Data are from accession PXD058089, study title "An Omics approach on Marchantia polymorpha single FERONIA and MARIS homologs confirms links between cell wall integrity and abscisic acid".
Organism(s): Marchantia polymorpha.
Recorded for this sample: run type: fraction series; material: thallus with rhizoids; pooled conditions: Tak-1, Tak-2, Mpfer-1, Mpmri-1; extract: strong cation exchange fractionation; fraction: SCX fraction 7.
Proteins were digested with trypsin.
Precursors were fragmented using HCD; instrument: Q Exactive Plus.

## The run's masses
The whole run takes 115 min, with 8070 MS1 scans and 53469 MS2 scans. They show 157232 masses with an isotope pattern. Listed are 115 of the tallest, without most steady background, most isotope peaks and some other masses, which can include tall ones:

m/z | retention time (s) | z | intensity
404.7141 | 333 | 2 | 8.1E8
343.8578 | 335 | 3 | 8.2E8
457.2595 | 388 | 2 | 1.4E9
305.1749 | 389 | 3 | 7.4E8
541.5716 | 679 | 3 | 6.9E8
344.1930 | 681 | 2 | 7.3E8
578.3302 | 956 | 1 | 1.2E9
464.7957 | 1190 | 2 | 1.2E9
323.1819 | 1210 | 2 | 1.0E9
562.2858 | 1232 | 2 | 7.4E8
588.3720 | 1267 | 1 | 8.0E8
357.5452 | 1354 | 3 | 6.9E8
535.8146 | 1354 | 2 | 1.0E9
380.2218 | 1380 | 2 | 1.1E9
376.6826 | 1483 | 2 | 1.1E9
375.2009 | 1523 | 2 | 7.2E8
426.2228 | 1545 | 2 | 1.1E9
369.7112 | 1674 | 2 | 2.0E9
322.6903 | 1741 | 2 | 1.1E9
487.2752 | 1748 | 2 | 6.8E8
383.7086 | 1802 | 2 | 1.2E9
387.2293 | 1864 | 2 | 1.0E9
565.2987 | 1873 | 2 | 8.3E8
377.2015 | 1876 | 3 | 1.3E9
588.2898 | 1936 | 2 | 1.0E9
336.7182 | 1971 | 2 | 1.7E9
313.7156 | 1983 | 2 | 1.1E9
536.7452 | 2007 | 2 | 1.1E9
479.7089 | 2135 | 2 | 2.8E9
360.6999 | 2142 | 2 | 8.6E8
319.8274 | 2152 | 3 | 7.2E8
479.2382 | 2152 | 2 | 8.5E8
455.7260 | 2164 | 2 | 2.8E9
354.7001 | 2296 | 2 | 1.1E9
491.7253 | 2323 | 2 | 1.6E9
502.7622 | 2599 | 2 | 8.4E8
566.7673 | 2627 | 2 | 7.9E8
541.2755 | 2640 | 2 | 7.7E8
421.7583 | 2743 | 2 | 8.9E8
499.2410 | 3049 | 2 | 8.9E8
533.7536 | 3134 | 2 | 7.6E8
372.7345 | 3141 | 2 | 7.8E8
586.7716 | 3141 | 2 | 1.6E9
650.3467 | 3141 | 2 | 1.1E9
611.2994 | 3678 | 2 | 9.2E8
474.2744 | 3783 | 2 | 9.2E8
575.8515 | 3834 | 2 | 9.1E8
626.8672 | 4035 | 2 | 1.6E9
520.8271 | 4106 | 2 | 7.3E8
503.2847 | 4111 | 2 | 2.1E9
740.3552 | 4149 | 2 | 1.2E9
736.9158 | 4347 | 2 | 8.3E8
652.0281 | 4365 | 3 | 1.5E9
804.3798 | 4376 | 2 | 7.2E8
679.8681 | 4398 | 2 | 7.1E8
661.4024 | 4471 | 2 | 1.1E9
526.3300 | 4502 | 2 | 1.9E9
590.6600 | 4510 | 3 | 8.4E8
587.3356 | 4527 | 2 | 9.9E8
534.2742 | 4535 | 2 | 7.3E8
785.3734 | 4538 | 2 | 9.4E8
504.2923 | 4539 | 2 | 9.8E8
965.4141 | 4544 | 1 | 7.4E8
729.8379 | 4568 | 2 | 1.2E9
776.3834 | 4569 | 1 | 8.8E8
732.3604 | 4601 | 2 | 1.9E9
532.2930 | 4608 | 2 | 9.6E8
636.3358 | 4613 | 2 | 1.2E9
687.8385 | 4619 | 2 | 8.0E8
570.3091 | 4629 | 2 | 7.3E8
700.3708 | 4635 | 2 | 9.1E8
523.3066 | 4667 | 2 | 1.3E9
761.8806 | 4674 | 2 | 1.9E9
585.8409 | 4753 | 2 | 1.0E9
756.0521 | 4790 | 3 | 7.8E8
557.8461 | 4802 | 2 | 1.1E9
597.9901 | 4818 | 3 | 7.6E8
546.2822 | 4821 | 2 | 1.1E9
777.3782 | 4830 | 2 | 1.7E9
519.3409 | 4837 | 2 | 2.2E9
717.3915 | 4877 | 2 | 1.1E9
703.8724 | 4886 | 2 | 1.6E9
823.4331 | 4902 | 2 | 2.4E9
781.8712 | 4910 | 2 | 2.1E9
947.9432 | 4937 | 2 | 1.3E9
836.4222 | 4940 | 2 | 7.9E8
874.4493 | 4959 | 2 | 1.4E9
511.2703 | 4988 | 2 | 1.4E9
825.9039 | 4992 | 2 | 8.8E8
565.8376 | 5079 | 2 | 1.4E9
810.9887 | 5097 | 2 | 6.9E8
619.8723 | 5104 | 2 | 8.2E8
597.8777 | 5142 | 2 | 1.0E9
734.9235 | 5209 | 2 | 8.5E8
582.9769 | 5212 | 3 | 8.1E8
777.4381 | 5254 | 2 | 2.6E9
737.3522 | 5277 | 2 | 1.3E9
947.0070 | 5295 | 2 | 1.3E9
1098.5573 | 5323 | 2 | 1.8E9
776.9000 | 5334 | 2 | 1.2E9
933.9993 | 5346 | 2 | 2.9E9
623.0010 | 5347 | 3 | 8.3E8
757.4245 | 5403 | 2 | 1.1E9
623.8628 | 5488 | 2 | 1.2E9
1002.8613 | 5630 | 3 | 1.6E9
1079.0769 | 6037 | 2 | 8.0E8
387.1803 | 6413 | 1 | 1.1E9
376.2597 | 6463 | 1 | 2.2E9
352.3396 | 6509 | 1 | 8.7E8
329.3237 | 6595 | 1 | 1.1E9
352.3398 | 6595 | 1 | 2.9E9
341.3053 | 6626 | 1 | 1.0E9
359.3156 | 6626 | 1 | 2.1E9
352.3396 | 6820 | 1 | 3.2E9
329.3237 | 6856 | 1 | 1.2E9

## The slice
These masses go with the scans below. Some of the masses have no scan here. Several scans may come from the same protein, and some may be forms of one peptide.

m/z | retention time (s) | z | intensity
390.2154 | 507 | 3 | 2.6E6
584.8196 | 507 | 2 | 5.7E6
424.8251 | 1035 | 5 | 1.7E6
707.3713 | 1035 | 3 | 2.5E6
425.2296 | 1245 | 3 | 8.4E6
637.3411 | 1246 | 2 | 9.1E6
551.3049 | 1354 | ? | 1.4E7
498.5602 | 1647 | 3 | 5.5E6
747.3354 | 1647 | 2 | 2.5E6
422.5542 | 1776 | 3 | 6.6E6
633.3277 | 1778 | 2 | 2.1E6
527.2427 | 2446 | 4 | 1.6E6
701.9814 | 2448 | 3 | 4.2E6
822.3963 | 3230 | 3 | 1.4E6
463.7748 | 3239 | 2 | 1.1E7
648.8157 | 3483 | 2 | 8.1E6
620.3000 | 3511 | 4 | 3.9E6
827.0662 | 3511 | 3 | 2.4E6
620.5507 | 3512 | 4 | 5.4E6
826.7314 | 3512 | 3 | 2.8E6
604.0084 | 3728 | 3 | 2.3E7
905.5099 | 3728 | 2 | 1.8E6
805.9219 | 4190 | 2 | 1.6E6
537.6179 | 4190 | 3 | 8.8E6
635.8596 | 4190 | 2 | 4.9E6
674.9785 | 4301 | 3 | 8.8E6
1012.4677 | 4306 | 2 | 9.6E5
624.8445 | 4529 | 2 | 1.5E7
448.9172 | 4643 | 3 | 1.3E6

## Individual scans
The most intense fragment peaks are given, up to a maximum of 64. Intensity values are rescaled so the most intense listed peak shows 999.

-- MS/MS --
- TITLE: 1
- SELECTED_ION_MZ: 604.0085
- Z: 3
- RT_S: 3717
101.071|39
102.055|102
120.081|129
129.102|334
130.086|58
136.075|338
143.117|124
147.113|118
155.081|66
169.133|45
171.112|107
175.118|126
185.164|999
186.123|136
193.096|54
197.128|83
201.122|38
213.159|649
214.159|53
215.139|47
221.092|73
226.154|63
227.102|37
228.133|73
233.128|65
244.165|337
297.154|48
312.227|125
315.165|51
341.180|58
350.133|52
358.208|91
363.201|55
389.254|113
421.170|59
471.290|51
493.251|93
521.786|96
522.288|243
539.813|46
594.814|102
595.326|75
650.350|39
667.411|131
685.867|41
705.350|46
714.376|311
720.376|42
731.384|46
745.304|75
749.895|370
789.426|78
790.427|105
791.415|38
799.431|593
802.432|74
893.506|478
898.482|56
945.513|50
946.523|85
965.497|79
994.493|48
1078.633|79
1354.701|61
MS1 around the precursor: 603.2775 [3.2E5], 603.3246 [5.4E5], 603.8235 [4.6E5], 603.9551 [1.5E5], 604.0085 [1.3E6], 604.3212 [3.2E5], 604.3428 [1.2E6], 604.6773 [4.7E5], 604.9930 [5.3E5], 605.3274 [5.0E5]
Best hit: VIVAGYEGKPEPVLNPK
Reliability: confident, 99%
Protein: tRNA-binding domain-containing protein (AXG93_2079s1140, A0A176VUW3)
Fragment matches: 147.11: y_1, 244.17: y_2, 358.21: y_3, 471.29: y_4, 667.41: y_6, 893.51: y_8, 539.81: y_10 2+, 685.87: y_12 2+, 714.38: y_13 2+, 749.90: y_14 2+, 799.43: y_15 2+, 213.16: b_2, 312.23: b_3, 129.10: y_1-H2O, 130.09: y_1-NH3, 226.15: y_2-H2O, 341.18: y_3-NH3, 595.33: y_11-H2O 2+, 790.43: y_15-H2O 2+, 185.16: a_2, 143.12: int VA-CO, 169.13: int PV-CO, 171.11: int VA, 186.12: int GK, 193.10: int GY-CO, 197.13: int PV, 221.09: int GY, 227.10: int PE, 228.13: int LN, 297.15: int EGK-H2O, 315.17: int EGK, 350.13: int GYE, 421.17: int AGYE, 650.35: int PEPVLN, 102.06: imm(E), 136.08: imm(Y)

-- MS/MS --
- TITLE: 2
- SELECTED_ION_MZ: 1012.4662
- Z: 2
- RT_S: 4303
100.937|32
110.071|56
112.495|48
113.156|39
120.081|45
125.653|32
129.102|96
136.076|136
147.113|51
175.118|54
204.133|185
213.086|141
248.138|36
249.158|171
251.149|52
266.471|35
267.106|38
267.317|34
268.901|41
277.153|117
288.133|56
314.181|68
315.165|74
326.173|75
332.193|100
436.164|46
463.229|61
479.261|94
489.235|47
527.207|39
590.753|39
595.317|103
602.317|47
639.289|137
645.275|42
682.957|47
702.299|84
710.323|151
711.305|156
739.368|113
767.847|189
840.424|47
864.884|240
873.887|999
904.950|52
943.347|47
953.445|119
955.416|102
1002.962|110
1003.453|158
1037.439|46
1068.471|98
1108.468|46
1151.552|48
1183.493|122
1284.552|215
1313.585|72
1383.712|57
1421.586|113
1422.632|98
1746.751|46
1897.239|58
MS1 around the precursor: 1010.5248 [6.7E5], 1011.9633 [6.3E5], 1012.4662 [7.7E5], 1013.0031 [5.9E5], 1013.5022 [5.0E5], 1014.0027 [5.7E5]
Best hit: LYPDLHTDDSGVAC[+57.0215]FQGK picked at isotope +1
Reliability: confident, 99%
Protein: tRNA-binding domain-containing protein (AXG93_2079s1140, A0A176VUW3)
Fragment matches: 147.11: y_1, 204.13: y_2, 332.19: y_3, 479.26: y_4, 639.29: y_5, 710.32: y_6, 953.45: y_9, 1068.47: y_10, 1183.49: y_11, 1284.55: y_12, 1421.59: y_13, 711.31: y_13 2+, 767.85: y_14 2+, 1746.75: y_16, 873.89: y_16 2+, 955.42: y_17 2+, 277.15: b_2, 489.24: b_4, 602.32: b_5, 739.37: b_6, 840.42: b_7, 1313.59: b_12, 129.10: y_1-H2O, 314.18: y_3-H2O, 315.17: y_3-NH3, 702.30: y_13-H2O 2+, 864.88: y_16-H2O 2+, 249.16: a_2, 1002.96: precursor-H2O 2+, 1003.45: precursor-NH3 2+, 213.09: int PD, 251.15: int LH, 436.16: int C[+57.0215]FQ, 463.23: int PDLH, 110.07: imm(H), 120.08: imm(F), 136.08: imm(Y)

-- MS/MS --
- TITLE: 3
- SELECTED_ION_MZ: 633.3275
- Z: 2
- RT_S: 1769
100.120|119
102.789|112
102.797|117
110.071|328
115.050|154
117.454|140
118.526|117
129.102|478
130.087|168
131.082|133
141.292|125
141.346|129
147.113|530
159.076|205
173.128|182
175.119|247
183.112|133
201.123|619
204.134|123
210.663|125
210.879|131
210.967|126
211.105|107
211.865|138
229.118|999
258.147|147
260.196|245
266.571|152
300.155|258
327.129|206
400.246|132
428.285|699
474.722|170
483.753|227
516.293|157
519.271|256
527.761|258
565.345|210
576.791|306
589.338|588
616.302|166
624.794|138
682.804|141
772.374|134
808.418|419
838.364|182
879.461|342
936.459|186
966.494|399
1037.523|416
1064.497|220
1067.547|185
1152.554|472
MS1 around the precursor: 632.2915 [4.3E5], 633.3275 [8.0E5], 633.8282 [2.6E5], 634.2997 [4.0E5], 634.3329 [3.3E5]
Best hit: IDASANEHPALK
Reliability: confident, 99%
Protein: protein disulfide-isomerase (Mp_5g24090, A0AAF6BLQ0)
Fragment matches: 147.11: y_1, 260.20: y_2, 428.29: y_4, 565.35: y_5, 808.42: y_7, 879.46: y_8, 966.49: y_9, 483.75: y_9 2+, 1037.52: y_10, 519.27: y_10 2+, 1152.55: y_11, 576.79: y_11 2+, 229.12: b_2, 300.16: b_3, 838.36: b_8, 129.10: y_1-H2O, 130.09: y_1-NH3, 211.11: b_2-H2O, 201.12: a_2, 131.08: int AS-CO, 159.08: int AS, 110.07: imm(H)

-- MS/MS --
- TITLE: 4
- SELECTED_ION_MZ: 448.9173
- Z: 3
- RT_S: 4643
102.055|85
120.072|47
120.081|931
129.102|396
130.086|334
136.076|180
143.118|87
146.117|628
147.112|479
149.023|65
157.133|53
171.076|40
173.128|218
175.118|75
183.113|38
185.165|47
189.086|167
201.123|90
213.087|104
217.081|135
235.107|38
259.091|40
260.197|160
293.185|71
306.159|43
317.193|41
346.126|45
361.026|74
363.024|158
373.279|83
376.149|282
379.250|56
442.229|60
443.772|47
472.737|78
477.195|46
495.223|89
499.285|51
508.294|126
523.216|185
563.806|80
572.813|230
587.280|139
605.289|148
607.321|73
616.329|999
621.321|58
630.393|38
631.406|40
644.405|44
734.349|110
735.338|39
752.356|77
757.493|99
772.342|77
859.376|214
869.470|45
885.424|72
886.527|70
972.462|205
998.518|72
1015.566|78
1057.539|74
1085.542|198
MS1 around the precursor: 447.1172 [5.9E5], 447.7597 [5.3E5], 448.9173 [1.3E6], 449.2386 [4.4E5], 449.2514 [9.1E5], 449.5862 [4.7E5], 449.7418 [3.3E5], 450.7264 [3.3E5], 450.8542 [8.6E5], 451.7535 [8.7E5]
Best hit: LSEEELRDILK
Reliability: confident, 99%
Protein: Uncharacterized protein (AXG93_1104s1080, A0A176WNP7)
Fragment matches: 147.11: y_1, 260.20: y_2, 373.28: y_3, 644.41: y_5, 757.49: y_6, 379.25: y_6 2+, 886.53: y_7, 443.77: y_7 2+, 508.29: y_8 2+, 572.81: y_9 2+, 616.33: y_10 2+, 201.12: b_2, 972.46: b_8, 1085.54: b_9, 129.10: y_1-H2O, 130.09: y_1-NH3, 499.29: y_8-H2O 2+, 563.81: y_9-H2O 2+, 607.32: y_10-H2O 2+, 183.11: b_2-H2O, 173.13: a_2, 189.09: int SE-CO, 217.08: int SE, 259.09: int EE, 346.13: int SEE, 102.06: imm(E)

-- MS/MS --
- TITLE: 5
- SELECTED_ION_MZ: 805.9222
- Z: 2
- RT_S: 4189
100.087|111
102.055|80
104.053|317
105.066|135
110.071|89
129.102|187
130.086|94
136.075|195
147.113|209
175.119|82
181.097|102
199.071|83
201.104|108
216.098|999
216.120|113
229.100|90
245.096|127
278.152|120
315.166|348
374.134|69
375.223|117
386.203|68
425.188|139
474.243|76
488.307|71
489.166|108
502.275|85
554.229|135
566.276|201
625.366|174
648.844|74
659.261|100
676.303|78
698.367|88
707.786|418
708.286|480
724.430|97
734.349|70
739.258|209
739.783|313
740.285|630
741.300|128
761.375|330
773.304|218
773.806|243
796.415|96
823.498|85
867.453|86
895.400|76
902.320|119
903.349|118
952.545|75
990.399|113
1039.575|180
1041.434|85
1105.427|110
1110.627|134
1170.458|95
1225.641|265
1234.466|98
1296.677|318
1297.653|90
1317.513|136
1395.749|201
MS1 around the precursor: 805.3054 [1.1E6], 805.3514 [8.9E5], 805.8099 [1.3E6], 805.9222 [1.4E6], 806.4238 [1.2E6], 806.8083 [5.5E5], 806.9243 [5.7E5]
Best hit: SQVADASEVVHIVEK
Reliability: confident, 99%
Protein: protein disulfide-isomerase (Mp_5g24090, A0AAF6BLQ0)
Fragment matches: 147.11: y_1, 375.22: y_3, 488.31: y_4, 625.37: y_5, 724.43: y_6, 823.50: y_7, 952.55: y_8, 1039.58: y_9, 1225.64: y_11, 1296.68: y_12, 648.84: y_12 2+, 1395.75: y_13, 216.10: b_2, 315.17: b_3, 386.20: b_4, 129.10: y_1-H2O, 130.09: y_1-NH3, 199.07: b_2-NH3, 102.06: imm(E), 110.07: imm(H)

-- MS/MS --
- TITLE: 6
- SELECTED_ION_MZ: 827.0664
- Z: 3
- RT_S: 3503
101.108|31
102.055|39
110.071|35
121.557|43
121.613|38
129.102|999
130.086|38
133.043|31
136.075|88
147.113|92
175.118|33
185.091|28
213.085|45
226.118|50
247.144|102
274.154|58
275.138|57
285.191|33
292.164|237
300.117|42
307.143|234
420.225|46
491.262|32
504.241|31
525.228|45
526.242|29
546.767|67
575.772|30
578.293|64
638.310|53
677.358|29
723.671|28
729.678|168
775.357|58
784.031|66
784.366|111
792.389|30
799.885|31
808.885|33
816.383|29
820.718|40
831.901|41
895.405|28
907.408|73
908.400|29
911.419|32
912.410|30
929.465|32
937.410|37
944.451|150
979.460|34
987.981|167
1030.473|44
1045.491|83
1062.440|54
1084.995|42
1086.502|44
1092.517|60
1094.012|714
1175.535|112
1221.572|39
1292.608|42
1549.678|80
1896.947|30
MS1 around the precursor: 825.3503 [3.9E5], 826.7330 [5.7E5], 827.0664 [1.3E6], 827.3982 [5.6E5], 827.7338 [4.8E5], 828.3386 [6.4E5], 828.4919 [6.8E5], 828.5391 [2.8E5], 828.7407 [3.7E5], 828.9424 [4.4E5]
Best hit: KYPDSPQIGEAAEGKDDVSAIC[+57.0215]K picked at isotope +1
Reliability: confident, 99%
Protein: a variant or close relative of tRNA-binding domain-containing protein (AXG93_2079s1140, A0A176VUW3)
Fragment matches: 147.11: y_1, 307.14: y_2, 420.23: y_3, 491.26: y_4, 578.29: y_5, 677.36: y_6, 792.39: y_7, 907.41: y_8, 1092.52: y_10, 546.77: y_10 2+, 1221.57: y_11, 1292.61: y_12, 775.36: y_15 2+, 831.90: y_16 2+, 944.45: y_18 2+, 987.98: y_19 2+, 1045.49: y_20 2+, 1094.01: y_21 2+, 729.68: y_21 3+, 1175.54: y_22 2+, 784.03: y_22 3+, 292.16: b_2, 504.24: b_4, 816.38: b_7, 929.47: b_8, 129.10: y_1-H2O, 130.09: y_1-NH3, 979.46: y_19-NH3 2+, 1085.00: y_21-H2O 2+, 274.15: b_2-H2O, 275.14: b_2-NH3, 101.11: a_1, 820.72: precursor-H2O 3+, 185.09: int SP, 213.09: int PD, 226.12: int PQ, 300.12: int PDS, 525.23: int PDSPQ, 638.31: int PDSPQI, 102.06: imm(E), 133.04: imm(C(cam)), 136.08: imm(Y), 784.37: y_22 3+ 13C

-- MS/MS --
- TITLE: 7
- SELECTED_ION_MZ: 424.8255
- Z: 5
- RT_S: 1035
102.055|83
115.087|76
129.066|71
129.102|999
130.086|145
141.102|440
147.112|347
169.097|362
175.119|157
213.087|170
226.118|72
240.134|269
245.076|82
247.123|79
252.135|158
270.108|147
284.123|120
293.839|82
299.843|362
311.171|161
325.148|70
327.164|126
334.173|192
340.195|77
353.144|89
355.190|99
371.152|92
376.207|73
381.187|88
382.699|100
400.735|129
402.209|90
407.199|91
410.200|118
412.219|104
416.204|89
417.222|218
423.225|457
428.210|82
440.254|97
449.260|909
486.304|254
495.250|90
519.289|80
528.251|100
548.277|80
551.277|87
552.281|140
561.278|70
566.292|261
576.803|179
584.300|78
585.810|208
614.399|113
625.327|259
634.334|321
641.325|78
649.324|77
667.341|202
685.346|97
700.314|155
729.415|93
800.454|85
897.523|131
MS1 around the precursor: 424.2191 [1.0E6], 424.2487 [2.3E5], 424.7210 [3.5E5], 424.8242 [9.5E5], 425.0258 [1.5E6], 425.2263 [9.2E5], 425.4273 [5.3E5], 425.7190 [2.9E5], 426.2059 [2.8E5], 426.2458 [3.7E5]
Best hit: EKPGTATPAPN[+0.9840]GTPADKPNKK
Reliability: fairly confident, 90%
Protein: tRNA-binding domain-containing protein (AXG93_2079s1140, A0A176VUW3)
Fragment matches: 147.11: y_1, 486.30: y_4, 614.40: y_5, 729.42: y_6, 800.45: y_7, 400.74: y_7 2+, 897.52: y_8, 449.26: y_8 2+, 299.84: y_8 3+, 585.81: y_11 2+, 634.33: y_12 2+, 423.23: y_12 3+, 412.22: b_4, 584.30: b_6, 685.35: b_7, 129.10: y_1-H2O, 130.09: y_1-NH3, 440.25: y_8-H2O 2+, 519.29: y_10-H2O 2+, 576.80: y_11-H2O 2+, 625.33: y_12-H2O 2+, 240.13: b_2-H2O, 169.10: b_3-H2O 2+, 495.25: b_5-H2O, 566.29: b_6-H2O, 667.34: b_7-H2O, 334.17: b_7-H2O 2+, 382.70: b_8-H2O 2+, 102.06: a_1, 213.09: int PN[+0.9840], 270.11: int PN[+0.9840]G, 284.12: int APN[+0.9840], 327.16: int PGTA, 340.20: int KPN, 371.15: int PN[+0.9840]GT, 428.21: int PGTAT

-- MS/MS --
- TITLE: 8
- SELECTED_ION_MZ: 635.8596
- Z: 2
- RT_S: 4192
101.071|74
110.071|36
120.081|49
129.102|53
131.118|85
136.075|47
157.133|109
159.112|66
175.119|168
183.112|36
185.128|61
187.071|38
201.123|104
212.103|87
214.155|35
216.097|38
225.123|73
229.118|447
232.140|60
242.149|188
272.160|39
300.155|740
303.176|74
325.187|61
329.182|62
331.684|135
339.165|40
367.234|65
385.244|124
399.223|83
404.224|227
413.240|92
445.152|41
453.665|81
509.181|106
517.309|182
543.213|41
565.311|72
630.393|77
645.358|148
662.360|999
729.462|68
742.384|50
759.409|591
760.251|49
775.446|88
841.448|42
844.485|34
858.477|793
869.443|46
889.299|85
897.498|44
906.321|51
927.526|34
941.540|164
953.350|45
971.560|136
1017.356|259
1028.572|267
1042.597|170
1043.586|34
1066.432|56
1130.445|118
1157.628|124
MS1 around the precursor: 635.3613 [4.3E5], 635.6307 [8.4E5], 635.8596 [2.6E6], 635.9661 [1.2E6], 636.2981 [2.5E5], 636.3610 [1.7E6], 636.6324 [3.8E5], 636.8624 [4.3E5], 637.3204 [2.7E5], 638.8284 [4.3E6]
Best hit: IDAIVNQITAGR
Reliability: confident, 99%
Protein: protein disulfide-isomerase (Mp_5g24090, A0AAF6BLQ0)
Fragment matches: 175.12: y_1, 232.14: y_2, 303.18: y_3, 404.22: y_4, 517.31: y_5, 759.41: y_7, 858.48: y_8, 971.56: y_9, 1042.60: y_10, 1157.63: y_11, 229.12: b_2, 300.16: b_3, 413.24: b_4, 742.38: y_7-NH3, 841.45: y_8-NH3, 201.12: a_2, 272.16: a_3, 385.24: a_4, 157.13: int AI-CO, 185.13: int AI, 187.07: int DA, 214.16: int QI-CO, 242.15: int QI, 399.22: int DAIV, 101.07: imm(Q)
Probable second peptide in the scan: SGM[+15.9949]SHEDEQLIPNLYR (3+), giving 565.31: y_4, 662.36: y_5, 760.25: b_7, 775.45: y_6, 889.30: b_8, 1017.36: b_9, 1130.45: b_10

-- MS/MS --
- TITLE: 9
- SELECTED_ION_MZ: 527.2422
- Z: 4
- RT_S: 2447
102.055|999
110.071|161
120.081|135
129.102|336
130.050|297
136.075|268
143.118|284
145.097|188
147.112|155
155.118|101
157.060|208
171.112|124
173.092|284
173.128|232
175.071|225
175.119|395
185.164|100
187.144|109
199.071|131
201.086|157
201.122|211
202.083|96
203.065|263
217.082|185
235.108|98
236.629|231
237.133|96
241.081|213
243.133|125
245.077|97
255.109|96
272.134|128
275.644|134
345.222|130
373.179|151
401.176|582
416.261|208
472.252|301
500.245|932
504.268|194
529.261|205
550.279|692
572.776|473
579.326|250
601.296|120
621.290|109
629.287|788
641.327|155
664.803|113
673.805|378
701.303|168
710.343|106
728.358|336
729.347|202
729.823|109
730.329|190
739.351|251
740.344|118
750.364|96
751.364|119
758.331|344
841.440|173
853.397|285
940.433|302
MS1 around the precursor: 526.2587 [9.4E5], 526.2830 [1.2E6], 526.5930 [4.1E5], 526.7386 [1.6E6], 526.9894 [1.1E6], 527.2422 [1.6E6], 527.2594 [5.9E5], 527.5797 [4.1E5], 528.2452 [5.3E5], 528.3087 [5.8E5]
Best hit: DREVEESDSSEISHKDEL picked at isotope +2
Reliability: confident, 99%
Protein: protein disulfide-isomerase (Mp_5g24090, A0AAF6BLQ0)
Fragment matches: 504.27: y_4, 641.33: y_5, 728.36: y_6, 841.44: y_7, 529.26: y_9 2+, 572.78: y_10 2+, 673.81: y_12 2+, 272.13: b_2, 401.18: b_3, 500.25: b_4, 629.29: b_5, 758.33: b_6, 243.13: y_2-H2O, 710.34: y_6-H2O, 621.29: y_11-H2O 2+, 664.80: y_12-H2O 2+, 255.11: b_2-NH3, 373.18: a_3, 472.25: a_4, 601.30: a_5, 102.06: imm(E), 110.07: imm(H)

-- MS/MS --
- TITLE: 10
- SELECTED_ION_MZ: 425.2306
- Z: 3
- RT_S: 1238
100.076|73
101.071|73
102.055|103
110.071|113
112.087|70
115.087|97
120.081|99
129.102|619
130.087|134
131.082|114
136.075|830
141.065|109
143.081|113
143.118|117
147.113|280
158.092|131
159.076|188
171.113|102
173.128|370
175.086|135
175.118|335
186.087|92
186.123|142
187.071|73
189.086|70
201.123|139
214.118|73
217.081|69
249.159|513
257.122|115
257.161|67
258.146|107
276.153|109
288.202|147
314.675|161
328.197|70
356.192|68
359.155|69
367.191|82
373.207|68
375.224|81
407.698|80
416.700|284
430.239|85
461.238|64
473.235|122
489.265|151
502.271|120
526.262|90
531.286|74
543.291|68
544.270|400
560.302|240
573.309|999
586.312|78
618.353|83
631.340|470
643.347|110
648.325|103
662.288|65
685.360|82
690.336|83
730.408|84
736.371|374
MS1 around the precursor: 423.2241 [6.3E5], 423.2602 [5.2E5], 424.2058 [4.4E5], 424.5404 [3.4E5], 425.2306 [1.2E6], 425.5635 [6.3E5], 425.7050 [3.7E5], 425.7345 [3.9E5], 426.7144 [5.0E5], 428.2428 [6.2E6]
Best hit: GKSEAAVAANVEK
Reliability: confident, 99%
Protein: tRNA-binding domain-containing protein (AXG93_2079s1140, A0A176VUW3)
Fragment matches: 147.11: y_1, 276.15: y_2, 375.22: y_3, 489.27: y_4, 560.30: y_5, 631.34: y_6, 730.41: y_7, 186.12: b_2, 473.24: b_5, 544.27: b_6, 129.10: y_1-H2O, 130.09: y_1-NH3, 258.15: y_2-H2O, 526.26: b_6-H2O, 257.12: int AAN, 356.19: int VAAN, 359.16: int SEAA, 102.06: imm(E)

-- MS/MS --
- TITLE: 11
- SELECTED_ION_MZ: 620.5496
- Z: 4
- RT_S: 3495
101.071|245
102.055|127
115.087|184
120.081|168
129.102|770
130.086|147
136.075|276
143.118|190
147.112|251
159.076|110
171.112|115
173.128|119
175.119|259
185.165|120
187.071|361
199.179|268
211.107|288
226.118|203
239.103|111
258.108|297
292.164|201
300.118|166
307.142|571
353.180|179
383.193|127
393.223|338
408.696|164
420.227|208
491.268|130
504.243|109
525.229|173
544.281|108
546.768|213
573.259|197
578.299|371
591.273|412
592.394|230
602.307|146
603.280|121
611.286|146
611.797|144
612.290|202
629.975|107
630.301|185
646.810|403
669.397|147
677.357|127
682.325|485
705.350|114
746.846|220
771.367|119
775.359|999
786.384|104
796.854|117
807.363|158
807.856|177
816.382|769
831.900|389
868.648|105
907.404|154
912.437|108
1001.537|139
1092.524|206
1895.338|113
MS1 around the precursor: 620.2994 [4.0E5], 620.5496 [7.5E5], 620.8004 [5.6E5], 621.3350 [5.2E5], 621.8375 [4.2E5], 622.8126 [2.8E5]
Best hit: KYPDSPQIGEAAEGKDDVSAIC[+57.0215]K picked at isotope +1
Reliability: confident, 99%
Protein: a variant or close relative of tRNA-binding domain-containing protein (AXG93_2079s1140, A0A176VUW3)
Fragment matches: 147.11: y_1, 307.14: y_2, 420.23: y_3, 491.27: y_4, 578.30: y_5, 677.36: y_6, 907.40: y_8, 1092.52: y_10, 546.77: y_10 2+, 611.29: y_11 2+, 646.81: y_12 2+, 682.33: y_13 2+, 746.85: y_14 2+, 775.36: y_15 2+, 831.90: y_16 2+, 629.98: y_18 3+, 292.16: b_2, 504.24: b_4, 591.27: b_5, 816.38: b_7, 408.70: b_7 2+, 786.38: b_15 2+, 129.10: y_1-H2O, 130.09: y_1-NH3, 573.26: b_5-H2O, 912.44: b_8-NH3, 143.12: int IG-CO, 159.08: int SA, 171.11: int IG, 187.07: int GE, 226.12: int PQ, 258.11: int GEA, 300.12: int PDS, 525.23: int PDSPQ, 101.07: imm(Q), 102.06: imm(E), 136.08: imm(Y)

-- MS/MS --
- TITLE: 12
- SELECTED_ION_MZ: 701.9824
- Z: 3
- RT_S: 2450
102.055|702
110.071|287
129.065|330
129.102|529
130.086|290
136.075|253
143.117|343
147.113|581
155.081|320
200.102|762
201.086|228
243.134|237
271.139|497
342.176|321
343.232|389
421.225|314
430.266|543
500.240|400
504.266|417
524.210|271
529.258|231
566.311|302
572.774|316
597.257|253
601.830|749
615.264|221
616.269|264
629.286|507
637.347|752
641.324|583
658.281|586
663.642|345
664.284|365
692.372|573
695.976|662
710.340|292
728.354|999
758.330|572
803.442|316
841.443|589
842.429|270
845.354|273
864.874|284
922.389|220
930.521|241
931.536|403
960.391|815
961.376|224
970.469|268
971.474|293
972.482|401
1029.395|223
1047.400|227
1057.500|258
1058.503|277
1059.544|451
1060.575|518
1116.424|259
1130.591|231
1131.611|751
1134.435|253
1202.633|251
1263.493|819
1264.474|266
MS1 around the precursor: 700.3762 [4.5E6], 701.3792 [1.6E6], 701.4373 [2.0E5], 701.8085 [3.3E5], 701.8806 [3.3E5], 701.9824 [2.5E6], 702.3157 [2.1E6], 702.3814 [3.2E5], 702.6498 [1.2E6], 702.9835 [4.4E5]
Best hit: DREVEESDSSEISHKDEL
Reliability: confident, 99%
Protein: protein disulfide-isomerase (Mp_5g24090, A0AAF6BLQ0)
Fragment matches: 504.27: y_4, 641.32: y_5, 728.35: y_6, 841.44: y_7, 421.23: y_7 2+, 970.47: y_8, 1057.50: y_9, 529.26: y_9 2+, 572.77: y_10 2+, 500.24: b_4, 629.29: b_5, 758.33: b_6, 845.35: b_7, 960.39: b_8, 1047.40: b_9, 524.21: b_9 2+, 1134.44: b_10, 1263.49: b_11, 864.87: b_15 2+, 922.39: b_16 2+, 243.13: y_2-H2O, 710.34: y_6-H2O, 1029.40: b_9-H2O, 1116.42: b_10-H2O, 695.98: precursor-H2O 3+, 102.06: imm(E), 110.07: imm(H), 971.47: y_8 13C, 1058.50: y_9 13C

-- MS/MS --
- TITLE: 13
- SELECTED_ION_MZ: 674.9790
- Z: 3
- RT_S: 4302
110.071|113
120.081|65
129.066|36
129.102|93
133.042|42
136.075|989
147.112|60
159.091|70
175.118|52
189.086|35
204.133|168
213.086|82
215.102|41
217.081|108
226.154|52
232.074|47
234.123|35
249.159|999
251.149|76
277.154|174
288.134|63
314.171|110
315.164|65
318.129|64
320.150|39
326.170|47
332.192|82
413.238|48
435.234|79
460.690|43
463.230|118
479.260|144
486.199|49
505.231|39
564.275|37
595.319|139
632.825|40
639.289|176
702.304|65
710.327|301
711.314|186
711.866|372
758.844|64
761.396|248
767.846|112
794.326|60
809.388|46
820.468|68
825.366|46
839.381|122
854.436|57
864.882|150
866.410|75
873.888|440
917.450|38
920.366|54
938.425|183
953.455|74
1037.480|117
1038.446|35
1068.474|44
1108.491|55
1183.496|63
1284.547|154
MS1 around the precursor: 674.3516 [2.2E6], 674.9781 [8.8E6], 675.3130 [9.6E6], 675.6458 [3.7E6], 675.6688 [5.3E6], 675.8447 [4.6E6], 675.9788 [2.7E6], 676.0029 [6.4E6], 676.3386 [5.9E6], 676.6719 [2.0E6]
Best hit: LYPDLHTDDSGVAC[+57.0215]FQGK
Reliability: confident, 99%
Protein: tRNA-binding domain-containing protein (AXG93_2079s1140, A0A176VUW3)
Fragment matches: 147.11: y_1, 204.13: y_2, 332.19: y_3, 479.26: y_4, 639.29: y_5, 320.15: y_5 2+, 710.33: y_6, 809.39: y_7, 866.41: y_8, 953.46: y_9, 1068.47: y_10, 1183.50: y_11, 1284.55: y_12, 767.85: y_14 2+, 825.37: y_15 2+, 873.89: y_16 2+, 277.15: b_2, 129.10: y_1-H2O, 315.16: y_3-NH3, 702.30: y_13-H2O 2+, 758.84: y_14-H2O 2+, 864.88: y_16-H2O 2+, 249.16: a_2, 189.09: int TD-CO, 213.09: int PD, 217.08: int TD, 232.07: int AC[+57.0215], 251.15: int LH, 326.17: int PDL, 463.23: int PDLH, 564.28: int PDLHT, 110.07: imm(H), 120.08: imm(F), 133.04: imm(C(cam)), 136.08: imm(Y)

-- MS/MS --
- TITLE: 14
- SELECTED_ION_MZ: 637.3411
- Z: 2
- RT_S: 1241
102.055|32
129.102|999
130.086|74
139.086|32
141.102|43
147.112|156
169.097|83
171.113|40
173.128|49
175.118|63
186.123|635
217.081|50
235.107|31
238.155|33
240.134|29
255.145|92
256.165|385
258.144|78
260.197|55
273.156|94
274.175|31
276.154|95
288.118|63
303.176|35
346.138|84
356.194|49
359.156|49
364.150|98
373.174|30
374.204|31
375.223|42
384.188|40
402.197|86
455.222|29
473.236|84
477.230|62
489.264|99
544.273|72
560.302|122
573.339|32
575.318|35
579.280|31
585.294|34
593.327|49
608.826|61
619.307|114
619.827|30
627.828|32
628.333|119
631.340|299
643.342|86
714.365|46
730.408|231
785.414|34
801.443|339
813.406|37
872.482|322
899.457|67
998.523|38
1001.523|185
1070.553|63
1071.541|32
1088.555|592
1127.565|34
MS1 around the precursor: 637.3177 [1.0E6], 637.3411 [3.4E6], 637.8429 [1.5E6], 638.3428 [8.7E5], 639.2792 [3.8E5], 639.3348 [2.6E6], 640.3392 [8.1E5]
Same neutral mass as scan 10, in a different charge state and at about the same time. The peaks in common include that scan's b_6, y_1, y_2, y_3, y_4, y_5, y_6 and y_7.
Best hit: GKSEAAVAANVEK
Reliability: confident, 99%
Protein: tRNA-binding domain-containing protein (AXG93_2079s1140, A0A176VUW3)
Fragment matches: 147.11: y_1, 276.15: y_2, 375.22: y_3, 489.26: y_4, 560.30: y_5, 631.34: y_6, 730.41: y_7, 801.44: y_8, 872.48: y_9, 1001.52: y_10, 1088.56: y_11, 608.83: y_12 2+, 186.12: b_2, 273.16: b_3, 402.20: b_4, 473.24: b_5, 544.27: b_6, 643.34: b_7, 785.41: b_9, 899.46: b_10, 998.52: b_11, 1127.57: b_12, 129.10: y_1-H2O, 130.09: y_1-NH3, 258.14: y_2-H2O, 1070.55: y_11-H2O, 169.10: b_2-NH3, 255.15: b_3-H2O, 384.19: b_4-H2O, 455.22: b_5-H2O, 374.20: a_4, 628.33: precursor-H2O 2+, 171.11: int AV, 217.08: int SE, 288.12: int SEA, 356.19: int VAAN, 359.16: int SEAA, 102.06: imm(E)

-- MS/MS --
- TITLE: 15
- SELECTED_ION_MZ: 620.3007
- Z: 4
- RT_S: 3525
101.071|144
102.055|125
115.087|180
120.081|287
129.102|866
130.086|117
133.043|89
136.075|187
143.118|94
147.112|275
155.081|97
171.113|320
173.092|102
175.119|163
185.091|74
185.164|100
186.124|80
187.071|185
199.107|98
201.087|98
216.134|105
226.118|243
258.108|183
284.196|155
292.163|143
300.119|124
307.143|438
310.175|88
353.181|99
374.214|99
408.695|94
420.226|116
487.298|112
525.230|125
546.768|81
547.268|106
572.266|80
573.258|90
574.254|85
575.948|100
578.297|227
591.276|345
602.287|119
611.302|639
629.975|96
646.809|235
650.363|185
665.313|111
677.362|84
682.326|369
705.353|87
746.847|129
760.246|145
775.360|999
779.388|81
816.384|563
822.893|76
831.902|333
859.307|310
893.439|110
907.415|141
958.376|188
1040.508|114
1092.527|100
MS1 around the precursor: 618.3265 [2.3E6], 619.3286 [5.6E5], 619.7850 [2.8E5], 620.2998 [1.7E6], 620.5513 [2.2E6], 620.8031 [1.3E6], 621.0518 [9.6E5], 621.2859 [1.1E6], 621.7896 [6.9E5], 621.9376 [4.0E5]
Best hit: KYPDSPQIGEAAEGKDDVSAIC[+57.0215]K
Reliability: confident, 99%
Protein: a variant or close relative of tRNA-binding domain-containing protein (AXG93_2079s1140, A0A176VUW3)
Fragment matches: 147.11: y_1, 307.14: y_2, 420.23: y_3, 578.30: y_5, 677.36: y_6, 907.42: y_8, 1092.53: y_10, 546.77: y_10 2+, 646.81: y_12 2+, 682.33: y_13 2+, 746.85: y_14 2+, 775.36: y_15 2+, 831.90: y_16 2+, 629.98: y_18 3+, 292.16: b_2, 591.28: b_5, 816.38: b_7, 408.70: b_7 2+, 129.10: y_1-H2O, 130.09: y_1-NH3, 602.29: y_11-H2O 2+, 822.89: y_16-H2O 2+, 573.26: b_5-H2O, 574.25: b_5-NH3, 143.12: int IG-CO, 171.11: int IG, 173.09: int EA-CO, 185.09: int SP, 186.12: int GK, 187.07: int GE, 201.09: int EA, 226.12: int PQ, 258.11: int GEA, 300.12: int PDS, 525.23: int PDSPQ, 101.07: imm(Q), 102.06: imm(E), 133.04: imm(C(cam)), 136.08: imm(Y), 547.27: y_10 2+ 13C

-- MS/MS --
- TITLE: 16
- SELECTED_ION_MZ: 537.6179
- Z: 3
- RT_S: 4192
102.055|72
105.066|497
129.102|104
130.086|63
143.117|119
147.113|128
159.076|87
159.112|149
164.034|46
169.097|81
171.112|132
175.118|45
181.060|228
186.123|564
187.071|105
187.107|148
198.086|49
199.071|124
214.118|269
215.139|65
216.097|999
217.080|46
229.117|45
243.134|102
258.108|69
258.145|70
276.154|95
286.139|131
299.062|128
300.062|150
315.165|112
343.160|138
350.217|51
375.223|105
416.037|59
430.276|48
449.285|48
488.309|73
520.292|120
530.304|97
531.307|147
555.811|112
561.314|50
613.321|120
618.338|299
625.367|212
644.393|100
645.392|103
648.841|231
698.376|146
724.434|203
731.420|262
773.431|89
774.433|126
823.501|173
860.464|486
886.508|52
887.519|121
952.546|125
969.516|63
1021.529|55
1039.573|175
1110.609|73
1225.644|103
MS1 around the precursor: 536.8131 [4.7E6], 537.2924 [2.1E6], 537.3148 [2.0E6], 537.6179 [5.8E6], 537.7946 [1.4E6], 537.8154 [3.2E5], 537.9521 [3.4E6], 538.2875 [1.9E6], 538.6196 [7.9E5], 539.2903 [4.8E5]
The same neutral mass as scan 5, at another charge and at about the same time. Recurring here: that scan's y_4, y_5, y_6, y_7, y_8, y_9, y_11 and y_12 2+.
Best hit: SQVADASEVVHIVEK
Reliability: confident, 99%
Protein: protein disulfide-isomerase (Mp_5g24090, A0AAF6BLQ0)
Fragment matches: 147.11: y_1, 276.15: y_2, 375.22: y_3, 488.31: y_4, 625.37: y_5, 724.43: y_6, 823.50: y_7, 952.55: y_8, 1039.57: y_9, 520.29: y_9 2+, 1110.61: y_10, 555.81: y_10 2+, 1225.64: y_11, 613.32: y_11 2+, 648.84: y_12 2+, 698.38: y_13 2+, 216.10: b_2, 315.17: b_3, 129.10: y_1-H2O, 130.09: y_1-NH3, 258.15: y_2-H2O, 198.09: b_2-H2O, 199.07: b_2-NH3, 258.11: int ADA, 286.14: int VAD, 350.22: int VHI, 449.29: int VVHI, 102.06: imm(E)

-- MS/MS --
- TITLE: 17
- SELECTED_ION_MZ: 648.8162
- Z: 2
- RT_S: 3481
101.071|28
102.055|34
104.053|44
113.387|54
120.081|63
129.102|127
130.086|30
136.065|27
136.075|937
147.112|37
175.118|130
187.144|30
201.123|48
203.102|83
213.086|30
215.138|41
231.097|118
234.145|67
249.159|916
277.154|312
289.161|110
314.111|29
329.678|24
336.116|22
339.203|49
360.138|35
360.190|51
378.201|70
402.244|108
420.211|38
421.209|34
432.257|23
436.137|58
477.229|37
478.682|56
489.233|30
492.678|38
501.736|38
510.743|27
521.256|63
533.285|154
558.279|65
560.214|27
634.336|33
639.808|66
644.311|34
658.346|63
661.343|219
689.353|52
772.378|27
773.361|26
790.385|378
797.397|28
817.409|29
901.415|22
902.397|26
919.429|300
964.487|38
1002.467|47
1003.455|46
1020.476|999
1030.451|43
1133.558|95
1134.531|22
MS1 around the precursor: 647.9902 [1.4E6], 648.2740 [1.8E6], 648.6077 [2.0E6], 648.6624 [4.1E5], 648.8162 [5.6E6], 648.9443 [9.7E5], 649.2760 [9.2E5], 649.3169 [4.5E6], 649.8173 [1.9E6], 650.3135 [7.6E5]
Best hit: YLTEEQMLNR
Reliability: confident, 99%
Protein: tRNA-binding domain-containing protein (AXG93_2079s1140, A0A176VUW3)
Fragment matches: 175.12: y_1, 289.16: y_2, 402.24: y_3, 533.29: y_4, 661.34: y_5, 790.39: y_6, 919.43: y_7, 1020.48: y_8, 510.74: y_8 2+, 1133.56: y_9, 277.15: b_2, 378.20: b_3, 644.31: y_5-NH3, 772.38: y_6-H2O, 773.36: y_6-NH3, 901.42: y_7-H2O, 902.40: y_7-NH3, 1002.47: y_8-H2O, 1003.46: y_8-NH3, 501.74: y_8-H2O 2+, 558.28: y_9-H2O 2+, 360.19: b_3-H2O, 489.23: b_4-H2O, 249.16: a_2, 639.81: precursor-H2O 2+, 187.14: int LT-CO, 203.10: int TE-CO, 213.09: int TE-H2O, 215.14: int LT, 231.10: int TE, 360.14: int TEE, 101.07: imm(Q), 102.06: imm(E), 104.05: imm(M), 136.08: imm(Y)

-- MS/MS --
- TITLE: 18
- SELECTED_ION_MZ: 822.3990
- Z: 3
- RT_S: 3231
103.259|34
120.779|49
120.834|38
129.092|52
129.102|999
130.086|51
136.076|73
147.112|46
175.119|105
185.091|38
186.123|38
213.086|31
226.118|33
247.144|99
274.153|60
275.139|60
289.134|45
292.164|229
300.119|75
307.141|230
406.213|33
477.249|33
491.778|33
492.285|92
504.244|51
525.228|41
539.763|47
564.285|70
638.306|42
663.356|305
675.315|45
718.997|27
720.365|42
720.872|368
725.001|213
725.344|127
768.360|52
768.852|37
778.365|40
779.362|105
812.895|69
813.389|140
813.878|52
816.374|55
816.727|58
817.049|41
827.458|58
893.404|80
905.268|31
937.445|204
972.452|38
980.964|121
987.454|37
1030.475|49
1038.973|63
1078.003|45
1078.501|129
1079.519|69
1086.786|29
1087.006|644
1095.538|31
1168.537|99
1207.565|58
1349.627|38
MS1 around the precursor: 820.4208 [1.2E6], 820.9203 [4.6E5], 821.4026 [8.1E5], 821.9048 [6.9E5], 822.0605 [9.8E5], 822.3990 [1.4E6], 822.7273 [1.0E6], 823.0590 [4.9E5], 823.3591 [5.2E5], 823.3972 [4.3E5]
Best hit: KYPDSPQIGEAAEGKDDVSAVC[+57.0215]K picked at isotope +1
Reliability: fairly confident, 90%
Protein: tRNA-binding domain-containing protein (AXG93_2079s1140, A0A176VUW3)
Fragment matches: 147.11: y_1, 307.14: y_2, 406.21: y_3, 477.25: y_4, 564.29: y_5, 663.36: y_6, 778.37: y_7, 893.40: y_8, 1078.50: y_10, 539.76: y_10 2+, 1207.57: y_11, 1349.63: y_13, 675.32: y_13 2+, 768.36: y_15 2+, 937.45: y_18 2+, 980.96: y_19 2+, 1087.01: y_21 2+, 725.00: y_21 3+, 1168.54: y_22 2+, 779.36: y_22 3+, 292.16: b_2, 504.24: b_4, 816.37: b_7, 1079.52: b_21 2+, 129.10: y_1-H2O, 130.09: y_1-NH3, 289.13: y_2-H2O, 972.45: y_19-NH3 2+, 1078.00: y_21-H2O 2+, 274.15: b_2-H2O, 275.14: b_2-NH3, 185.09: int SP, 186.12: int GK, 213.09: int PD, 226.12: int PQ, 300.12: int PDS, 525.23: int PDSPQ, 136.08: imm(Y)

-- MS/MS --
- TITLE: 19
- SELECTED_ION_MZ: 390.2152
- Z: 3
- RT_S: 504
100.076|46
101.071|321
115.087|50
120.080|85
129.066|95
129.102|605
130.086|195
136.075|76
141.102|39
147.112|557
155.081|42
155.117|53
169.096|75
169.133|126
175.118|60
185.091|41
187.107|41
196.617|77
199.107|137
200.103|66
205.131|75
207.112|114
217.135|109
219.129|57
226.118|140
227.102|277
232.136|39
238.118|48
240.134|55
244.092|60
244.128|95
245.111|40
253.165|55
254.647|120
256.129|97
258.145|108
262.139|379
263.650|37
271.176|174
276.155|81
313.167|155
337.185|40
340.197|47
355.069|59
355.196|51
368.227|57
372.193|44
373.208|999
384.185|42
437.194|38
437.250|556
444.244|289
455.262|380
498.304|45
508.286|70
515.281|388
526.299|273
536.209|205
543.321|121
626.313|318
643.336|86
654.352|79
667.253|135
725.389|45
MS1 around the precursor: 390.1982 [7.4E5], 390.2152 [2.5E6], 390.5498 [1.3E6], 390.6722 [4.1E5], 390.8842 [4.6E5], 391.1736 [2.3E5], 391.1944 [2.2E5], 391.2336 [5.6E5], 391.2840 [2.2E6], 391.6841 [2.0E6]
Best hit: KAAPSAQAAPEK
Reliability: confident, 99%
Protein: tRNA-binding domain-containing protein (AXG93_2079s1140, A0A176VUW3)
Fragment matches: 147.11: y_1, 276.16: y_2, 373.21: y_3, 187.11: y_3 2+, 444.24: y_4, 515.28: y_5, 258.15: y_5 2+, 643.34: y_6, 271.18: b_3, 368.23: b_4, 455.26: b_5, 526.30: b_6, 263.65: b_6 2+, 654.35: b_7, 725.39: b_8, 129.10: y_1-H2O, 130.09: y_1-NH3, 355.20: y_3-H2O, 626.31: y_6-NH3, 313.17: y_6-H2O 2+, 253.17: b_3-H2O, 437.25: b_5-H2O, 219.13: b_5-H2O 2+, 508.29: b_6-H2O, 254.65: b_6-H2O 2+, 498.30: a_6, 141.10: int AP-CO, 169.10: int AP, 185.09: int PS, 199.11: int PE-CO, 200.10: int AQ, 227.10: int PE, 238.12: int APS-H2O, 240.13: int AAP, 256.13: int APS, 384.19: int PSAQ, 101.07: imm(Q)

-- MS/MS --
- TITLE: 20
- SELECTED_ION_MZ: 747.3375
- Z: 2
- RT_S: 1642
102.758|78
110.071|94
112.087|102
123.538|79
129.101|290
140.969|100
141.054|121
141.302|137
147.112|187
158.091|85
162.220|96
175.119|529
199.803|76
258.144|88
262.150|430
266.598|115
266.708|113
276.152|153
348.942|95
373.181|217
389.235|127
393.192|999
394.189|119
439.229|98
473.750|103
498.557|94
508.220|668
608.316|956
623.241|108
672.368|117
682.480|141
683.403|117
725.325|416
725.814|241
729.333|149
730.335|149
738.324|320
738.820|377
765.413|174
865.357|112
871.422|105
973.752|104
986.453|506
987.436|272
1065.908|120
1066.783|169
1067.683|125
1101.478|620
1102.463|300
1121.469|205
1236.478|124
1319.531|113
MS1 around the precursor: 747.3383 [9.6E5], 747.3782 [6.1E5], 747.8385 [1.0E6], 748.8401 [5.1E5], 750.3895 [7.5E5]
Best hit: TRDQQELDDSMR
Reliability: confident, 99%
Protein: Uncharacterized protein (AXG93_1104s1080, A0A176WNP7)
Fragment matches: 175.12: y_1, 393.19: y_3, 508.22: y_4, 623.24: y_5, 865.36: y_7, 1121.47: y_9, 373.18: b_3, 871.42: b_7, 986.45: b_8, 1101.48: b_9, 1319.53: b_11, 158.09: y_1-NH3, 738.32: precursor-H2O 2+, 738.82: precursor-NH3 2+, 112.09: imm(R-NH3)

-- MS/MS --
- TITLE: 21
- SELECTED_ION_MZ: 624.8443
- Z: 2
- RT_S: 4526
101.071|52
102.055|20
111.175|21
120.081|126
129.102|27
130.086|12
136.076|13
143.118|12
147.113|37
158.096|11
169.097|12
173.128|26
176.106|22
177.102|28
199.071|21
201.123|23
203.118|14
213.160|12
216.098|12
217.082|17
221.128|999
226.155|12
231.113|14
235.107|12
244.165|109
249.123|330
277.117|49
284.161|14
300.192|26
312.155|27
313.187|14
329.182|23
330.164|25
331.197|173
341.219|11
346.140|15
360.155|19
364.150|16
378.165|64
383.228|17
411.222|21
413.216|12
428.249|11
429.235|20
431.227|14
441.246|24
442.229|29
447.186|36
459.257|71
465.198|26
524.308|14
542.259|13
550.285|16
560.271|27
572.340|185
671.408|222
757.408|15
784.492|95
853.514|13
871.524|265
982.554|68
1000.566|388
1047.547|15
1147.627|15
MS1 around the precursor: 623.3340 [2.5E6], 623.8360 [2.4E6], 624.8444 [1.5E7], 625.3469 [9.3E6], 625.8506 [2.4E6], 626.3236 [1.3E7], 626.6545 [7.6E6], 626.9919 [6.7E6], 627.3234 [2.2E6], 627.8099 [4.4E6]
Best hit: TFESLVLQSPK
Reliability: confident, 99%
Protein: protein disulfide-isomerase (Mp_5g24090, A0AAF6BLQ0)
Fragment matches: 147.11: y_1, 244.17: y_2, 331.20: y_3, 459.26: y_4, 572.34: y_5, 671.41: y_6, 784.49: y_7, 871.52: y_8, 1000.57: y_9, 1147.63: y_10, 249.12: b_2, 378.17: b_3, 465.20: b_4, 129.10: y_1-H2O, 130.09: y_1-NH3, 226.16: y_2-H2O, 313.19: y_3-H2O, 441.25: y_4-H2O, 442.23: y_4-NH3, 853.51: y_8-H2O, 982.55: y_9-H2O, 231.11: b_2-H2O, 360.16: b_3-H2O, 447.19: b_4-H2O, 560.27: b_5-H2O, 221.13: a_2, 173.13: int SL-CO, 199.07: int ES-H2O, 201.12: int SL, 213.16: int LV, 216.10: int QS, 217.08: int ES, 277.12: int FE, 300.19: int SLV, 312.16: int ESL-H2O, 329.18: int LQS, 330.16: int ESL, 341.22: int VLQ, 346.14: int FES-H2O, 364.15: int FES, 428.25: int VLQS, 429.24: int ESLV, 101.07: imm(Q), 102.06: imm(E), 120.08: imm(F)

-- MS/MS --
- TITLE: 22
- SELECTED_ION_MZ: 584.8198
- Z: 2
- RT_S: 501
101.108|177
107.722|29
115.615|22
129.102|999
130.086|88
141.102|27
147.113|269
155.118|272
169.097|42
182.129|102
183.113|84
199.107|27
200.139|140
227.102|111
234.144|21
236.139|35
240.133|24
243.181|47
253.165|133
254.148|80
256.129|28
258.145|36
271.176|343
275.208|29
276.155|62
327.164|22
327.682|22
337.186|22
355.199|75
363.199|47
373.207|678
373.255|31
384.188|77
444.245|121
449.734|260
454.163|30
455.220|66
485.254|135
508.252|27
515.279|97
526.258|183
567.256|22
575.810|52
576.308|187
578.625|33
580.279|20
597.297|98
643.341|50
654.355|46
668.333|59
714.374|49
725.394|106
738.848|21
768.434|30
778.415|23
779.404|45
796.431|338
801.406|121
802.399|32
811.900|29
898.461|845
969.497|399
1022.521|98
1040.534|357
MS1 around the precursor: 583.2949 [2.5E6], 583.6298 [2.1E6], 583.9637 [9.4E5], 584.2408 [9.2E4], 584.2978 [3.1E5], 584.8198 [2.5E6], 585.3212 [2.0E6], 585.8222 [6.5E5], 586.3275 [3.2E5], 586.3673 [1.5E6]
The same neutral mass as scan 19, at another charge and at about the same time. Recurring here: scan 19's b_7, b_8, y_1, y_2, y_3, y_4, y_5 and y_6.
Best hit: KAAPSAQAAPEK
Reliability: confident, 99%
Protein: tRNA-binding domain-containing protein (AXG93_2079s1140, A0A176VUW3)
Fragment matches: 147.11: y_1, 276.16: y_2, 373.21: y_3, 444.25: y_4, 515.28: y_5, 643.34: y_6, 714.37: y_7, 801.41: y_8, 898.46: y_9, 449.73: y_9 2+, 969.50: y_10, 485.25: y_10 2+, 1040.53: y_11, 200.14: b_2, 271.18: b_3, 654.36: b_7, 327.68: b_7 2+, 725.39: b_8, 363.20: b_8 2+, 796.43: b_9, 1022.52: b_11, 129.10: y_1-H2O, 130.09: y_1-NH3, 258.15: y_2-H2O, 355.20: y_3-H2O, 182.13: b_2-H2O, 183.11: b_2-NH3, 253.17: b_3-H2O, 254.15: b_3-NH3, 778.42: b_9-H2O, 779.40: b_9-NH3, 101.11: a_1, 243.18: a_3, 768.43: a_9, 575.81: precursor-H2O 2+, 576.31: precursor-NH3 2+, 141.10: int AP-CO, 169.10: int AP, 199.11: int PE-CO, 227.10: int PE, 240.13: int AAP, 256.13: int APS, 327.16: int AAPS, 384.19: int PSAQ, 526.26: int PSAQAA

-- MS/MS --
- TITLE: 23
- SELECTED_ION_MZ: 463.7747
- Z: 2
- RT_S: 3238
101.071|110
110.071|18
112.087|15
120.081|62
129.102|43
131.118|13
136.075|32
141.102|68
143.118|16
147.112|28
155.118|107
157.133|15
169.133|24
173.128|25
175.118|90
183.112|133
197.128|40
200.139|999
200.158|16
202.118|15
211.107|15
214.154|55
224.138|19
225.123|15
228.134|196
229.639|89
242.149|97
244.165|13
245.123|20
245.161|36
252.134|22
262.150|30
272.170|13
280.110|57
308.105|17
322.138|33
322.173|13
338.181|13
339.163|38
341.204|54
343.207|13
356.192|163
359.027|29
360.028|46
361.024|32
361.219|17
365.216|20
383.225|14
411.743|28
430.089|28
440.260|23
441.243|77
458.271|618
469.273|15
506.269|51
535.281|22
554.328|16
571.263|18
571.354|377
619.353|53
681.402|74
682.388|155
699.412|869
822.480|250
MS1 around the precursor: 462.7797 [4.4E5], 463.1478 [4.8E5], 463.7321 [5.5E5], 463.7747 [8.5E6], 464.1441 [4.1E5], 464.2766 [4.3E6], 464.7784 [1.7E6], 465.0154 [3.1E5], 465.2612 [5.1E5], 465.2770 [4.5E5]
Best hit: NIQLPVSR
Reliability: confident, 99%
Protein: Uncharacterized protein (AXG93_1104s1080, A0A176WNP7)
Fragment matches: 175.12: y_1, 262.15: y_2, 361.22: y_3, 458.27: y_4, 229.64: y_4 2+, 571.35: y_5, 699.41: y_6, 228.13: b_2, 356.19: b_3, 469.27: b_4, 245.12: y_2-NH3, 343.21: y_3-H2O, 440.26: y_4-H2O, 441.24: y_4-NH3, 554.33: y_5-NH3, 681.40: y_6-H2O, 682.39: y_6-NH3, 341.20: y_6-H2O 2+, 211.11: b_2-NH3, 338.18: b_3-H2O, 339.16: b_3-NH3, 200.14: a_2, 169.13: int PV-CO, 197.13: int PV, 214.15: int IQ-CO, 242.15: int IQ, 101.07: imm(Q), 112.09: imm(R-NH3)

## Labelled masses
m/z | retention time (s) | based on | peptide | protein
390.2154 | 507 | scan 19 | KAAPSAQAAPEK | tRNA-binding domain-containing protein (A0A176VUW3)
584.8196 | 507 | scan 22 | KAAPSAQAAPEK | tRNA-binding domain-containing protein (A0A176VUW3)
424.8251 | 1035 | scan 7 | EKPGTATPAPN[+0.9840]GTPADKPNKK | tRNA-binding domain-containing protein (A0A176VUW3)
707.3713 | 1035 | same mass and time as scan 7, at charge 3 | EKPGTATPAPN[+0.9840]GTPADKPNKK | tRNA-binding domain-containing protein (A0A176VUW3)
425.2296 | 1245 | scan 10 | GKSEAAVAANVEK | tRNA-binding domain-containing protein (A0A176VUW3)
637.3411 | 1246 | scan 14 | GKSEAAVAANVEK | tRNA-binding domain-containing protein (A0A176VUW3)
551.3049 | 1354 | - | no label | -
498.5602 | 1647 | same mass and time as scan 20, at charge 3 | TRDQQELDDSMR | Uncharacterized protein (A0A176WNP7)
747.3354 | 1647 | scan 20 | TRDQQELDDSMR | Uncharacterized protein (A0A176WNP7)
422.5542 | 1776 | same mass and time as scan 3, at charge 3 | IDASANEHPALK | protein disulfide-isomerase (A0AAF6BLQ0)
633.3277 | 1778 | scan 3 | IDASANEHPALK | protein disulfide-isomerase (A0AAF6BLQ0)
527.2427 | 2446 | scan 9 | DREVEESDSSEISHKDEL picked at isotope +2 | protein disulfide-isomerase (A0AAF6BLQ0)
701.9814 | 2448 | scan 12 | DREVEESDSSEISHKDEL | protein disulfide-isomerase (A0AAF6BLQ0)
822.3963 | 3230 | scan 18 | KYPDSPQIGEAAEGKDDVSAVC[+57.0215]K picked at isotope +1 | tRNA-binding domain-containing protein (A0A176VUW3)
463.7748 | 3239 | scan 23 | NIQLPVSR | Uncharacterized protein (A0A176WNP7)
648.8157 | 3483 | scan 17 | YLTEEQMLNR | tRNA-binding domain-containing protein (A0A176VUW3)
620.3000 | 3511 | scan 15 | KYPDSPQIGEAAEGKDDVSAIC[+57.0215]K | a variant or close relative of tRNA-binding domain-containing protein (A0A176VUW3)
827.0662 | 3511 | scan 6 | KYPDSPQIGEAAEGKDDVSAIC[+57.0215]K picked at isotope +1 | a variant or close relative of tRNA-binding domain-containing protein (A0A176VUW3)
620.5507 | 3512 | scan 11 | KYPDSPQIGEAAEGKDDVSAIC[+57.0215]K picked at isotope +1 | a variant or close relative of tRNA-binding domain-containing protein (A0A176VUW3)
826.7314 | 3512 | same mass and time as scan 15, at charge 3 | KYPDSPQIGEAAEGKDDVSAIC[+57.0215]K | a variant or close relative of tRNA-binding domain-containing protein (A0A176VUW3)
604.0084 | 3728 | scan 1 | VIVAGYEGKPEPVLNPK | tRNA-binding domain-containing protein (A0A176VUW3)
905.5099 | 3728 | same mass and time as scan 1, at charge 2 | VIVAGYEGKPEPVLNPK | tRNA-binding domain-containing protein (A0A176VUW3)
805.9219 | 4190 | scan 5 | SQVADASEVVHIVEK | protein disulfide-isomerase (A0AAF6BLQ0)
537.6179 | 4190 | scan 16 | SQVADASEVVHIVEK | protein disulfide-isomerase (A0AAF6BLQ0)
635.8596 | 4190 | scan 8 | IDAIVNQITAGR | protein disulfide-isomerase (A0AAF6BLQ0)
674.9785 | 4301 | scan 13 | LYPDLHTDDSGVAC[+57.0215]FQGK | tRNA-binding domain-containing protein (A0A176VUW3)
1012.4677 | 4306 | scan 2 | LYPDLHTDDSGVAC[+57.0215]FQGK picked at isotope +1 | tRNA-binding domain-containing protein (A0A176VUW3)
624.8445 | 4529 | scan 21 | TFESLVLQSPK | protein disulfide-isomerase (A0AAF6BLQ0)
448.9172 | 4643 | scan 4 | LSEEELRDILK | Uncharacterized protein (A0A176WNP7)

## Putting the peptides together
- Scans 1, 2, 6, 7, 10, 11, 13, 14, 15, 17, 18, 19 and 22: 8 peptides of tRNA-binding domain-containing protein (AXG93_2079s1140, A0A176VUW3) or of its close relatives.
- Scans 3, 5, 8, 9, 12, 16 and 21: 5 peptides of protein disulfide-isomerase (Mp_5g24090, A0AAF6BLQ0). These scans cover residues 123-134, 412-422, 461-472, 591-605 and 609-626 of its 626 residues.
- Scans 4, 20 and 23: 3 peptides of Uncharacterized protein (AXG93_1104s1080, A0A176WNP7). These scans cover residues 281-291 and 304-323 of its 376 residues.